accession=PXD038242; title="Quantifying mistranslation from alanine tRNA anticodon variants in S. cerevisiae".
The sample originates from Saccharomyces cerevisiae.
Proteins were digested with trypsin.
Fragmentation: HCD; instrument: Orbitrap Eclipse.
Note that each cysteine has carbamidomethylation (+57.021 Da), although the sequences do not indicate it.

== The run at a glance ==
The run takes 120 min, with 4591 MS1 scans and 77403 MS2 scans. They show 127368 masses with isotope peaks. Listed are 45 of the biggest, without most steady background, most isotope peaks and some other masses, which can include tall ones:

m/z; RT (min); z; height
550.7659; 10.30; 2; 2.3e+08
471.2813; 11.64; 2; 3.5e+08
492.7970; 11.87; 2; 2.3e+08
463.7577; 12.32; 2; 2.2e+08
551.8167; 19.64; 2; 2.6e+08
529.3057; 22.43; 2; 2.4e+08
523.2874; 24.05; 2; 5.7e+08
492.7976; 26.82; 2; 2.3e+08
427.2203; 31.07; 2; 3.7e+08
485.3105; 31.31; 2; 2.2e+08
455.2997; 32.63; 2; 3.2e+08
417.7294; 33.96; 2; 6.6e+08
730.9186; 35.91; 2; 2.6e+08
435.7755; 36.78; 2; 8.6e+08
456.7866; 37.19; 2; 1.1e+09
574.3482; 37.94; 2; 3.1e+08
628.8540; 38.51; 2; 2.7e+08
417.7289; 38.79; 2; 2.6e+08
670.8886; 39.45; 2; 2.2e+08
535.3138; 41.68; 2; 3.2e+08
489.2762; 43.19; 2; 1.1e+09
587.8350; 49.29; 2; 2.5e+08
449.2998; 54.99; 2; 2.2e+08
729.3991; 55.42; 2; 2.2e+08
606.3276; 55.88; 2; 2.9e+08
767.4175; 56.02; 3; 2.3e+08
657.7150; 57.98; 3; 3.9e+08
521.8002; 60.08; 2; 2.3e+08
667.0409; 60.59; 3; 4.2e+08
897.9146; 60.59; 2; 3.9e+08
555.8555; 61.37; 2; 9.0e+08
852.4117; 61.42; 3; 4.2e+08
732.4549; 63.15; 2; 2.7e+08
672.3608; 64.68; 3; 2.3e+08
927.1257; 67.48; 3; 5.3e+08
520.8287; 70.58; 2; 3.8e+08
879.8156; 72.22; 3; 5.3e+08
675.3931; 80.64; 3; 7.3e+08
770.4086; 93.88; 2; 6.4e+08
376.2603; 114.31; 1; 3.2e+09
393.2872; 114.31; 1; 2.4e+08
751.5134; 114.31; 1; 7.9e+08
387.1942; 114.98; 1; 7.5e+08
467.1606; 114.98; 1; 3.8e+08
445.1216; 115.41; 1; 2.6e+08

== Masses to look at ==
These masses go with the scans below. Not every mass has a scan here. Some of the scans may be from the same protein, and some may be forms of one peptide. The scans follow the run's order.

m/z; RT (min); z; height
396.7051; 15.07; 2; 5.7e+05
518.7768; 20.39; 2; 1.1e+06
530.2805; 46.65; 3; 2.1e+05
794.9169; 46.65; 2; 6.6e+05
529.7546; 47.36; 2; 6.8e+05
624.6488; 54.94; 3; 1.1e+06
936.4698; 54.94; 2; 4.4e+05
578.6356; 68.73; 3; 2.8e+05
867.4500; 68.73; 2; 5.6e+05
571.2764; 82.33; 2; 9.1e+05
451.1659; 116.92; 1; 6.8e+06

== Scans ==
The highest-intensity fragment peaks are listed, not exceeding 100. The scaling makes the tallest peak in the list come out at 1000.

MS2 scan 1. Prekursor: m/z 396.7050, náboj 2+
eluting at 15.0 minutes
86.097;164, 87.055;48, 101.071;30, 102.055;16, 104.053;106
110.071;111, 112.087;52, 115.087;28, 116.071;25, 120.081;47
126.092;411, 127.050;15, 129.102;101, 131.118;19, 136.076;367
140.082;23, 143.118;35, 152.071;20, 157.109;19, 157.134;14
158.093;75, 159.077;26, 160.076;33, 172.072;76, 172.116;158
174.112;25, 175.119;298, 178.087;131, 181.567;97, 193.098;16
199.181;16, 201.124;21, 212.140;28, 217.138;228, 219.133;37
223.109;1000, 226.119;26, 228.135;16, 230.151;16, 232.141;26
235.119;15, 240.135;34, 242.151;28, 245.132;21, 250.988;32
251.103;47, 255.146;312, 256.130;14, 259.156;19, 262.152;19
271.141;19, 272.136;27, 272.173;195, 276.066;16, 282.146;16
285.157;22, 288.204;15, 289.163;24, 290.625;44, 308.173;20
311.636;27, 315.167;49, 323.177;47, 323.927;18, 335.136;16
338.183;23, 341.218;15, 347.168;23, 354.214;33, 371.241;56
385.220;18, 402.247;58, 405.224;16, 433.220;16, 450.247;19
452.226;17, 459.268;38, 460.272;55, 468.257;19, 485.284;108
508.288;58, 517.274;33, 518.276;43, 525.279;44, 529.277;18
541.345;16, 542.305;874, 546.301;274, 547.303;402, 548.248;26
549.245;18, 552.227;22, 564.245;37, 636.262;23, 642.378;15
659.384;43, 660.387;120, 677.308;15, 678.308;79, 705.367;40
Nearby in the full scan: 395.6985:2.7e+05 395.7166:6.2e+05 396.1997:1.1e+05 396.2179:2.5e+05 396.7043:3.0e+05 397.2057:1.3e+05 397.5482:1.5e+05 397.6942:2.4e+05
Peptide matches:
#1 SYGNVPR (confidence 99%)
Protein: Protein DOA1 (DOA1, P36037)
Peak identities: 87.055 = Imm-N, 112.087 = Imm-R-NH3, 136.076 = Imm-Y, 157.109 = y1-H2O, 158.093 = y1-NH3, 172.072 = int GN, 175.119 = y1, 223.109 = a2, 251.103 = b2, 255.146 = y2-NH3, 271.141 = int GNV, 272.173 = y2, 335.136 = int YGN, 354.214 = y3-NH3, 371.241 = y3, 468.257 = y4-NH3, 485.284 = y4, 525.279 = y5-NH3, 542.305 = y5, 705.367 = y6

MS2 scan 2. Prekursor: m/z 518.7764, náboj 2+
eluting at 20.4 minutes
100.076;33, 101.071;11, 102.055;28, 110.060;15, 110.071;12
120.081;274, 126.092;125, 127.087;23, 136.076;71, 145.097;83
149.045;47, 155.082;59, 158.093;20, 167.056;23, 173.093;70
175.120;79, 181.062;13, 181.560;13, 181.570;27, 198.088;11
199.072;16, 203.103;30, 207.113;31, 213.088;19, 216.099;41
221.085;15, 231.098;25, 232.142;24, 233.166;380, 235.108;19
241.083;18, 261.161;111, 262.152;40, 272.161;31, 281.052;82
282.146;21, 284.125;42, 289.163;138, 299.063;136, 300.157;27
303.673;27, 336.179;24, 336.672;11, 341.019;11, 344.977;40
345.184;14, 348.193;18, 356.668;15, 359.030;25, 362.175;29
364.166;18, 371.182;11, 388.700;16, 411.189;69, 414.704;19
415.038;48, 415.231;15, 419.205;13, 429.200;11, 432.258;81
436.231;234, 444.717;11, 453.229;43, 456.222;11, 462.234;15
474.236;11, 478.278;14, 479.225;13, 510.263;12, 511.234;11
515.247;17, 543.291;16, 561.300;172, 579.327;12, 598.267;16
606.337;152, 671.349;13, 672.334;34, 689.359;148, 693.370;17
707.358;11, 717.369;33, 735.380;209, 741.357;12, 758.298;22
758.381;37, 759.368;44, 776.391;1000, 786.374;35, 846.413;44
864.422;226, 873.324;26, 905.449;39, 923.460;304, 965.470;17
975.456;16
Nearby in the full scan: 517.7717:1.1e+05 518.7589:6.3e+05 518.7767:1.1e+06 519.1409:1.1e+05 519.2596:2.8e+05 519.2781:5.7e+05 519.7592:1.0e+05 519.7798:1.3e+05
Peptide matches:
#1 IFSQEK[Acetyl]SR (confidence 99%)
Protein: Protein DOA1 (DOA1, P36037)
Peak identities: 101.071 = Imm-Q, 102.055 = Imm-E, 120.081 = Imm-F, 126.092 = Imm-K(ac)-NH3, 158.093 = y1-NH3, 175.120 = y1, 198.088 = int SQ-H2O, 207.113 = int FS-CO, 216.099 = int SQ, 233.166 = a2, 235.108 = int FS, 261.161 = b2, 262.152 = y2, 272.161 = int EK[Acetyl]-CO, 282.146 = int EK[Acetyl]-H2O, 300.157 = int EK[Acetyl], 336.179 = y5-H2O²⁺, 336.672 = y5-NH3²⁺, 345.184 = y5²⁺, 348.193 = b3, 388.700 = y6²⁺, 415.231 = y3-NH3, 432.258 = y3, 453.229 = y7-H2O²⁺, 462.234 = y7²⁺, 510.263 = parent-NH3²⁺, 515.247 = int SQEK[Acetyl], 543.291 = y4-H2O, 561.300 = y4, 671.349 = y5-H2O, 672.334 = y5-NH3, 689.359 = y5, 758.381 = b6-NH3, 759.368 = y6-NH3, 776.391 = y6, 905.449 = y7-H2O, 923.460 = y7

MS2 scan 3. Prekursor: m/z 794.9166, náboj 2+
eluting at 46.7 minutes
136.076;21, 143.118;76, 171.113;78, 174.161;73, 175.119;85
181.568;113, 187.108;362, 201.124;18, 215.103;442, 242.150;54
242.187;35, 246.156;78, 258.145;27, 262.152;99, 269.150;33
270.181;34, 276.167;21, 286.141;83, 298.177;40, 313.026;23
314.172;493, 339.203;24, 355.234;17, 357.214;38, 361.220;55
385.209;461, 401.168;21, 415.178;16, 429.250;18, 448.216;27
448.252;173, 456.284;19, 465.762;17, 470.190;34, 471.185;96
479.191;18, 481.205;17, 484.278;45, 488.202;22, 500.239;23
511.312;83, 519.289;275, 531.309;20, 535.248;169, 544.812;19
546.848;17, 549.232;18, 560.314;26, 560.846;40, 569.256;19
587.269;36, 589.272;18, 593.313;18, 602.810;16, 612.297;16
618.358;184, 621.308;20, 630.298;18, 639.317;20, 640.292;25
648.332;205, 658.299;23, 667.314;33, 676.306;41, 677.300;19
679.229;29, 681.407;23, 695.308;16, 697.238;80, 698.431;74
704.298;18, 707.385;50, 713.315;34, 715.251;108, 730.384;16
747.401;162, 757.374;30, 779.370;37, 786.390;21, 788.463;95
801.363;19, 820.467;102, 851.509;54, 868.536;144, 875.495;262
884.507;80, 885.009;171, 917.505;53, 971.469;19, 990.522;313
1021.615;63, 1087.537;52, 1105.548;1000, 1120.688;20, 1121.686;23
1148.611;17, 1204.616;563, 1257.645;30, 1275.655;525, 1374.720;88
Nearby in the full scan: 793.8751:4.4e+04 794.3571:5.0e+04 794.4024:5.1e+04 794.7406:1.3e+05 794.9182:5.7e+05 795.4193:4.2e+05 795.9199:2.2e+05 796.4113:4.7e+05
Peptide matches:
#1 DVVAVDDSK[Acetyl]VASVSR (confidence 99%)
Protein: Protein DOA1 (DOA1, P36037)
Peak identities: 143.118 = Imm-K(ac), 171.113 = int VA, 175.119 = y1, 187.108 = a2, 215.103 = b2, 242.187 = int K[Acetyl]V-CO, 258.145 = int SK[Acetyl], 262.152 = y2, 270.181 = int K[Acetyl]V, 286.141 = int AVD, 314.172 = b3, 357.214 = a4, 361.220 = y3, 385.209 = b4, 401.168 = int AVDD, 429.250 = y8-H2O²⁺, 448.252 = y4, 456.284 = a5, 484.278 = b5, 488.202 = int DDSK[Acetyl], 519.289 = y5, 602.810 = y11²⁺, 618.358 = y6, 788.463 = y7, 801.363 = b8, 875.495 = y8, 971.469 = b9, 990.522 = y9, 1087.537 = y10-H2O, 1105.548 = y10, 1204.616 = y11, 1257.645 = y12-H2O, 1275.655 = y12, 1374.720 = y13

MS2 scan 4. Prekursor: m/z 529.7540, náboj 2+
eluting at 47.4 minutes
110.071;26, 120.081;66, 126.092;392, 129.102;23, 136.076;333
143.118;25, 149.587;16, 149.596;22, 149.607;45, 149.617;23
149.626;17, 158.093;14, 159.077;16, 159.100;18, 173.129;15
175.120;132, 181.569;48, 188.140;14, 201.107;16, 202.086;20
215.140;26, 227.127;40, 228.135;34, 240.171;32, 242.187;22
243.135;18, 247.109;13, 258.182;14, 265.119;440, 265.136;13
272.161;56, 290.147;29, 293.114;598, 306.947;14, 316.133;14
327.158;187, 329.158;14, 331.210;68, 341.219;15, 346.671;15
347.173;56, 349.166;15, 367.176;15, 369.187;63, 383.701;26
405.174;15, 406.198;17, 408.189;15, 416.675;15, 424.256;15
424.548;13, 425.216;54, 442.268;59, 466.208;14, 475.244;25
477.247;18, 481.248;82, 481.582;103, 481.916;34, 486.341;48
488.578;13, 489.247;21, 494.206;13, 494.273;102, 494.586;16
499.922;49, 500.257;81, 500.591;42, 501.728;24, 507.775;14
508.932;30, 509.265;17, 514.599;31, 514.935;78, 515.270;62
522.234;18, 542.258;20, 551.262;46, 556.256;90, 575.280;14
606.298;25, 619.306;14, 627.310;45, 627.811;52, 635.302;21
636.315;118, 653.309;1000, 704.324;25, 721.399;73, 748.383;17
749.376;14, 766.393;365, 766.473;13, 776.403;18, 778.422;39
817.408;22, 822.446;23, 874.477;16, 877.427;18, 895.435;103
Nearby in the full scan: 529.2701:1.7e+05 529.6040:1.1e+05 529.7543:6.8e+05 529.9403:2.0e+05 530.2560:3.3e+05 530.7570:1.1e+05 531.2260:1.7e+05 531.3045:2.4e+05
Peptide matches:
#1 YELPMSYR (confidence 99%)
Protein: Protein DOA1 (DOA1, P36037)
Peak identities: 136.076 = Imm-Y, 158.093 = y1-NH3, 175.120 = y1, 215.140 = int EL-CO, 243.135 = int EL, 265.119 = a2, 293.114 = b2, 316.133 = int PMS, 327.158 = y5²⁺, 383.701 = y6²⁺, 406.198 = b3, 408.189 = y3-NH3, 425.216 = y3, 556.256 = y4, 635.302 = y5-H2O, 653.309 = y5, 748.383 = y6-H2O, 766.393 = y6, 877.427 = y7-H2O, 895.435 = y7

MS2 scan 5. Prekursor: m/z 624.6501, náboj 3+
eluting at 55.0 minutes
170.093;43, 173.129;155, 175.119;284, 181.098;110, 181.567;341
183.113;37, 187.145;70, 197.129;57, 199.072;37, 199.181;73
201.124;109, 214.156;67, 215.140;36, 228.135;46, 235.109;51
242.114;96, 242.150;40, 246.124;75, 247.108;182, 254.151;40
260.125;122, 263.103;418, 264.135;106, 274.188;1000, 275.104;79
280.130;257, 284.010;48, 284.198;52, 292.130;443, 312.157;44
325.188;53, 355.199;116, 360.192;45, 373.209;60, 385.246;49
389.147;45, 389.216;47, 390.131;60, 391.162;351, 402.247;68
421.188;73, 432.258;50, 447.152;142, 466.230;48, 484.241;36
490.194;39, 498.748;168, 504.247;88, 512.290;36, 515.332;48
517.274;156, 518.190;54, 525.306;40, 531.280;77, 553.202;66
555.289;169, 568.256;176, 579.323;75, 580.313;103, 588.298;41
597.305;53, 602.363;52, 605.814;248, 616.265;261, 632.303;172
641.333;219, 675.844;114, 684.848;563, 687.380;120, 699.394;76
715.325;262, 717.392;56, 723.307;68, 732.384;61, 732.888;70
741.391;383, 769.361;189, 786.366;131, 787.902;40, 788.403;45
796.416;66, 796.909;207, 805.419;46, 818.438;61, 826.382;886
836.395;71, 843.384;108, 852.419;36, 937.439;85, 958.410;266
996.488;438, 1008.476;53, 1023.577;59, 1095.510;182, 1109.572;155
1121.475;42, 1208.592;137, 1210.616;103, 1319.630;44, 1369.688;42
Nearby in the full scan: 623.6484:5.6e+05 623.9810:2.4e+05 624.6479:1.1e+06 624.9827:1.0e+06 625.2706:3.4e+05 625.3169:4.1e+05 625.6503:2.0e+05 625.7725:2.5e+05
Peptide matches:
#1 [Acetyl]-GYQLSATLK[Acetyl]GHDQDVR (confidence 99%)
Protein: Protein DOA1 (DOA1, P36037)
Peak identities: 173.129 = int LS-CO, 175.119 = y1, 183.113 = int LS-H2O, 187.145 = int TL-CO, 197.129 = int TL-H2O, 201.124 = int LS, 214.156 = int QL-CO, 215.140 = int TL, 228.135 = int K[Acetyl]G, 235.109 = a2, 242.114 = int SAT-H2O, 242.150 = int QL, 260.125 = int SAT, 263.103 = b2, 274.188 = y2, 284.198 = int LK[Acetyl], 373.209 = int LSAT, 385.246 = int TLK[Acetyl], 389.216 = y3, 391.162 = b3, 498.748 = y8²⁺, 504.247 = b4, 517.274 = y4, 555.289 = y9²⁺, 597.305 = y10-NH3²⁺, 605.814 = y10²⁺, 632.303 = y5, 641.333 = y11²⁺, 675.844 = y12-H2O²⁺, 684.848 = y12²⁺, 732.384 = y13-H2O²⁺, 732.888 = y13-H2O²⁺ 13C, 741.391 = y13²⁺, 769.361 = y6, 796.416 = y14-H2O²⁺, 796.909 = y14-NH3²⁺, 805.419 = y14²⁺, 826.382 = y7, 996.488 = y8, 1109.572 = y9, 1210.616 = y10
Apparently also in the isolation window: QYDGAFFMDR/2 at m/z 625.27, with 292.130 = b2, 421.188 = y3, 568.256 = y4, 715.325 = y5, 786.366 = y6, 843.384 = y7, 958.410 = y8, 1121.475 = y9

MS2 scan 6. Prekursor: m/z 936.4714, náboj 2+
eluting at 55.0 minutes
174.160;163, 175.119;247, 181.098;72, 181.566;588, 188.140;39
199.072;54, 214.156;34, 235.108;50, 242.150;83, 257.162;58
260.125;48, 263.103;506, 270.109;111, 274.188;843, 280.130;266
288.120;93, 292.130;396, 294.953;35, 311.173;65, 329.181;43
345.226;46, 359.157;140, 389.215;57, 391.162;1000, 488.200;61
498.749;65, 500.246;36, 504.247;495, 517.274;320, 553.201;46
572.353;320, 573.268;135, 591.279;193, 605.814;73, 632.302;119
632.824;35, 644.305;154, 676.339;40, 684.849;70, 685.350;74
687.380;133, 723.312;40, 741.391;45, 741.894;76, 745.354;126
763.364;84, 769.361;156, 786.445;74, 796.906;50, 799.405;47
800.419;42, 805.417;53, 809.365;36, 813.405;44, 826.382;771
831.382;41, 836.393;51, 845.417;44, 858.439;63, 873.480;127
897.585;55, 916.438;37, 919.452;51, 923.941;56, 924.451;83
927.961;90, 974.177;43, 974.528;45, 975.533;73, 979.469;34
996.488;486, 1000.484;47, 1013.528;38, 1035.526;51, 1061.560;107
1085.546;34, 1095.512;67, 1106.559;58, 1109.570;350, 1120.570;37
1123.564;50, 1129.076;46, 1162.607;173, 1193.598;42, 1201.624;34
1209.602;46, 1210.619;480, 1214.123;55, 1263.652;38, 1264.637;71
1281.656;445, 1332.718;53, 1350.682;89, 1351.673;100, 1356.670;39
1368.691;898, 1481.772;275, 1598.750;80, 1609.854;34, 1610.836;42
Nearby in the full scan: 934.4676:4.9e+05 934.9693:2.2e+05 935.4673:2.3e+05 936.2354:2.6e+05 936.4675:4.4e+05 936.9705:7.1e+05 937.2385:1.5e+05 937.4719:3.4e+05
The same neutral mass as scan 5, in a different charge state and at about the same time. The peaks in common include scan 5's y8, y8²⁺, y9, y10, y10²⁺, y12²⁺, y13²⁺ and y14²⁺.
Peptide matches:
#1 [Acetyl]-GYQLSATLK[Acetyl]GHDQDVR (confidence 99%)
Protein: Protein DOA1 (DOA1, P36037)
Peak identities: 175.119 = y1, 214.156 = int QL-CO, 235.108 = a2, 242.150 = int QL, 257.162 = y2-NH3, 260.125 = int SAT, 263.103 = b2, 274.188 = y2, 292.130 = int YQ, 311.173 = int QLS-H2O, 329.181 = int QLS, 389.215 = y3, 391.162 = b3, 498.749 = y8²⁺, 500.246 = y4-NH3, 504.247 = b4, 517.274 = y4, 573.268 = b5-H2O, 591.279 = b5, 605.814 = y10²⁺, 632.302 = y5, 632.824 = y11-NH3²⁺, 644.305 = b6-H2O, 676.339 = y12-NH3²⁺, 684.849 = y12²⁺, 685.350 = y12²⁺ 13C, 741.391 = y13²⁺, 741.894 = y13²⁺ 13C, 745.354 = b7-H2O, 763.364 = b7, 769.361 = y6, 796.906 = y14-NH3²⁺, 805.417 = y14²⁺, 826.382 = y7, 858.439 = b8-H2O, 927.961 = parent-NH3²⁺, 979.469 = y8-NH3, 996.488 = y8, 1109.570 = y9, 1193.598 = y10-NH3, 1210.619 = y10, 1263.652 = y11-H2O, 1264.637 = y11-NH3, 1281.656 = y11, 1350.682 = y12-H2O, 1351.673 = y12-NH3, 1368.691 = y12, 1481.772 = y13, 1598.750 = b14

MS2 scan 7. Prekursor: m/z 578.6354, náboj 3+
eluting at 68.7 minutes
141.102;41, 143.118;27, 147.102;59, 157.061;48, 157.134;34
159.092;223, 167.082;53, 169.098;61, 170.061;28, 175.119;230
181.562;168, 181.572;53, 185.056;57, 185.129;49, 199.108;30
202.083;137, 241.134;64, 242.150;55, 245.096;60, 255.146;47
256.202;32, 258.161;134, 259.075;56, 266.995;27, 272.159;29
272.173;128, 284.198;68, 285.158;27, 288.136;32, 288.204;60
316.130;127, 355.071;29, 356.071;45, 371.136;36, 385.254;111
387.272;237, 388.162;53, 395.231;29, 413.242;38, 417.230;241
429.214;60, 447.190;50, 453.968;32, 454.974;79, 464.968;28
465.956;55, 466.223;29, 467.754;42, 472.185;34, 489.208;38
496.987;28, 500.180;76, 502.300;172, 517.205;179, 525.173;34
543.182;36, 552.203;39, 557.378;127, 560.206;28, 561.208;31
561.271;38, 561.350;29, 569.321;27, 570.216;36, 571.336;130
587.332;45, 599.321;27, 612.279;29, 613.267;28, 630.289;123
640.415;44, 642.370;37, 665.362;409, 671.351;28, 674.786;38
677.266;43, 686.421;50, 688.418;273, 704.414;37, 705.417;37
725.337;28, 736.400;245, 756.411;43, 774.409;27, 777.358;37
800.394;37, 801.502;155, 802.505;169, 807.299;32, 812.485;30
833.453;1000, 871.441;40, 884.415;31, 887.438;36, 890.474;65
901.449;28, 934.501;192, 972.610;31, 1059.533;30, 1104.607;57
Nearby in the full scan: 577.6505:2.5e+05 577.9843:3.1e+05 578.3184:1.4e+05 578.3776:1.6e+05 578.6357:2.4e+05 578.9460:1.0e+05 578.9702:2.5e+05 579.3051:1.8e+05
Peptide matches:
#1 SNWEIK[Acetyl]TPAYDIVR (confidence 99%)
Protein: Protein DOA1 (DOA1, P36037)
Peak identities: 141.102 = int PA-CO, 143.118 = Imm-K(ac), 159.092 = Imm-W, 169.098 = int PA, 175.119 = y1, 185.056 = b2-NH3, 199.108 = int TP, 202.083 = b2, 256.202 = int IK[Acetyl]-CO, 272.159 = int K[Acetyl]T, 284.198 = int IK[Acetyl], 288.136 = int WE-CO, 316.130 = int WE, 371.136 = b3-NH3, 387.272 = y3, 388.162 = b3, 395.231 = int EIK[Acetyl]-H2O, 413.242 = int EIK[Acetyl], 417.230 = y7²⁺, 429.214 = int WEI, 447.190 = int PAYD, 467.754 = y8²⁺, 489.208 = a4, 500.180 = b4-NH3, 502.300 = y4, 517.205 = b4, 599.321 = int WEIK[Acetyl], 612.279 = b5-H2O, 613.267 = b5-NH3, 630.289 = b5, 665.362 = y5, 736.400 = y6, 800.394 = b6, 833.453 = y7, 884.415 = b7-NH3, 901.449 = b7, 934.501 = y8, 1104.607 = y9

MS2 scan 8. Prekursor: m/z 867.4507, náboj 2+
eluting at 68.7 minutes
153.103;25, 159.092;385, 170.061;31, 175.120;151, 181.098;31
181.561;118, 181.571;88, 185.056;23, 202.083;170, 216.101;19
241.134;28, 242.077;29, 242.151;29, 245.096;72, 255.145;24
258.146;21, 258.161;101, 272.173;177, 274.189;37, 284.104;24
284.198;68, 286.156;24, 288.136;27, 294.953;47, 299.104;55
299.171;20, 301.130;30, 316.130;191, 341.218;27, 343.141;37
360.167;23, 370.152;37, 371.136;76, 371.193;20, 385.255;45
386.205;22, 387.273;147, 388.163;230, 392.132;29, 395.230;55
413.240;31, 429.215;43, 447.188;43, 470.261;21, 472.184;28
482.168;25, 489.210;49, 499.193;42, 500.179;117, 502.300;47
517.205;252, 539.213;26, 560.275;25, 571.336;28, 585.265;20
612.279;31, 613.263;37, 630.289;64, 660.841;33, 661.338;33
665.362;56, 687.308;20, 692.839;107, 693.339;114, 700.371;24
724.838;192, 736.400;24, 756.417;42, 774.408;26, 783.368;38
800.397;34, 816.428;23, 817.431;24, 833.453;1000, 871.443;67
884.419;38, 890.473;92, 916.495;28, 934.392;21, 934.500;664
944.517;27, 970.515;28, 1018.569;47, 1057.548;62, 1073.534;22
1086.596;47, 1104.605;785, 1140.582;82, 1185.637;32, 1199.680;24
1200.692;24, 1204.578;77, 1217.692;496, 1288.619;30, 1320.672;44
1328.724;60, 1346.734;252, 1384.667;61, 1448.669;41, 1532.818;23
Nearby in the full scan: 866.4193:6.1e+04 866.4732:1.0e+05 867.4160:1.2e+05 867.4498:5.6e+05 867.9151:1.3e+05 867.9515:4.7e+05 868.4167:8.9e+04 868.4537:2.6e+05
Same neutral mass as scan 7, at another charge and at about the same time. The peaks in common include scan 7's y1, y3, y4, y5, y6, y7, y8 and y9.
Peptide matches:
#1 SNWEIK[Acetyl]TPAYDIVR (confidence 99%)
Protein: Protein DOA1 (DOA1, P36037)
Peak identities: 159.092 = Imm-W, 175.120 = y1, 185.056 = b2-NH3, 202.083 = b2, 274.189 = y2, 284.198 = int IK[Acetyl], 288.136 = int WE-CO, 301.130 = int NW, 316.130 = int WE, 360.167 = a3, 370.152 = b3-H2O, 371.136 = b3-NH3, 387.273 = y3, 388.163 = b3, 395.230 = int EIK[Acetyl]-H2O, 413.240 = int EIK[Acetyl], 429.215 = int WEI, 447.188 = int PAYD, 489.210 = a4, 499.193 = b4-H2O, 500.179 = b4-NH3, 502.300 = y4, 517.205 = b4, 560.275 = int PAYDI, 612.279 = b5-H2O, 613.263 = b5-NH3, 630.289 = b5, 665.362 = y5, 736.400 = y6, 783.368 = b6-NH3, 800.397 = b6, 816.428 = y7-NH3, 833.453 = y7, 884.419 = b7-NH3, 916.495 = y8-H2O, 934.500 = y8, 1086.596 = y9-H2O, 1104.605 = y9, 1199.680 = y10-H2O, 1200.692 = y10-H2O 13C, 1217.692 = y10, 1328.724 = y11-H2O, 1346.734 = y11, 1532.818 = y12

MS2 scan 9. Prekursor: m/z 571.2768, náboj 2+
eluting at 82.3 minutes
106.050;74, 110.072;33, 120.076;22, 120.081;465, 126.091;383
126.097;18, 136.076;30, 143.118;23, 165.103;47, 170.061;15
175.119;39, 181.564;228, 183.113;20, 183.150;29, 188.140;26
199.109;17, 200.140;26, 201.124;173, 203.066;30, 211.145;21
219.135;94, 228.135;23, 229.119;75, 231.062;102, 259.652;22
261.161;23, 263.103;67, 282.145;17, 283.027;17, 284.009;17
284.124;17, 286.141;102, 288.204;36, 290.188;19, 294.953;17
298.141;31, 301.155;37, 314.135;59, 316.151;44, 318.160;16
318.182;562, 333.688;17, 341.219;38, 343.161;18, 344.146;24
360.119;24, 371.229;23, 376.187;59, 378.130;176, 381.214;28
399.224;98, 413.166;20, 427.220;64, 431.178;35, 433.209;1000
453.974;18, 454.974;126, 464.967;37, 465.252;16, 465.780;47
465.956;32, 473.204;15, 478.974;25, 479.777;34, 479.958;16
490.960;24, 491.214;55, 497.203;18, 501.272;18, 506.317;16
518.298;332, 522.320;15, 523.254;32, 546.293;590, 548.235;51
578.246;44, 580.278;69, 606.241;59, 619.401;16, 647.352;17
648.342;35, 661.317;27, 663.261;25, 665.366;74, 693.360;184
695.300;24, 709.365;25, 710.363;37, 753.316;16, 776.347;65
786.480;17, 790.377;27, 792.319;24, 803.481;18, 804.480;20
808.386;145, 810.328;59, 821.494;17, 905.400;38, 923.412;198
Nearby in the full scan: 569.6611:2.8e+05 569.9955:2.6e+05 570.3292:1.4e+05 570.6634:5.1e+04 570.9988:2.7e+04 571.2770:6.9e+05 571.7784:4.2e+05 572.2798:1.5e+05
Peptide matches:
#1 FK[Acetyl]DIFDDLS (confidence 70%)
#2 [Acetyl]-FKDIFDDLS (confidence 25%)
Protein: Protein DOA1 (DOA1, P36037)
Peak identities for the leading candidate: 106.050 = y1, 120.081 = Imm-F, 126.091 = Imm-K(ac)-NH3, 143.118 = Imm-K(ac), 201.124 = y2-H2O, 203.066 = int DD-CO, 219.135 = y2, 229.119 = int DI, 231.062 = int DD, 261.161 = int IF, 263.103 = int FD, 286.141 = int K[Acetyl]D, 290.188 = a2, 301.155 = b2-NH3, 316.151 = y3-H2O, 318.182 = b2, 344.146 = int DDL, 376.187 = int DIF, 378.130 = int FDD, 399.224 = int K[Acetyl]DI, 431.178 = y4-H2O, 433.209 = b3, 491.214 = int DIFD, 518.298 = a4, 546.293 = b4, 578.246 = y5-H2O, 665.366 = a5, 693.360 = b5, 790.377 = b6-H2O, 808.386 = b6, 905.400 = b7-H2O, 923.412 = b7

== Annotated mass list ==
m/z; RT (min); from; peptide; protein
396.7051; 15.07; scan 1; SYGNVPR; DOA1
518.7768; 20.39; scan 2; IFSQEK[Acetyl]SR; DOA1
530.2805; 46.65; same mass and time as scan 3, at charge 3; DVVAVDDSK[Acetyl]VASVSR; DOA1
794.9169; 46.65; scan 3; DVVAVDDSK[Acetyl]VASVSR; DOA1
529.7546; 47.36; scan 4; YELPMSYR; DOA1
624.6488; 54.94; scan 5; [Acetyl]-GYQLSATLK[Acetyl]GHDQDVR; DOA1
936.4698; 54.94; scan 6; [Acetyl]-GYQLSATLK[Acetyl]GHDQDVR; DOA1
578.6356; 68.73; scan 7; SNWEIK[Acetyl]TPAYDIVR; DOA1
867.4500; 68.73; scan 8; SNWEIK[Acetyl]TPAYDIVR; DOA1
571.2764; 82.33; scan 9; FK[Acetyl]DIFDDLS (site uncertain); DOA1
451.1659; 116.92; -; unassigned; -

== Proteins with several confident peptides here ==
- Scans 1, 2, 3, 4, 5, 6, 7, 8 and 9: 7 peptides of Protein DOA1 (DOA1, P36037). These scans cover residues 2-32, 286-293, 421-428, 528-541 and 700-715 of its 715 residues.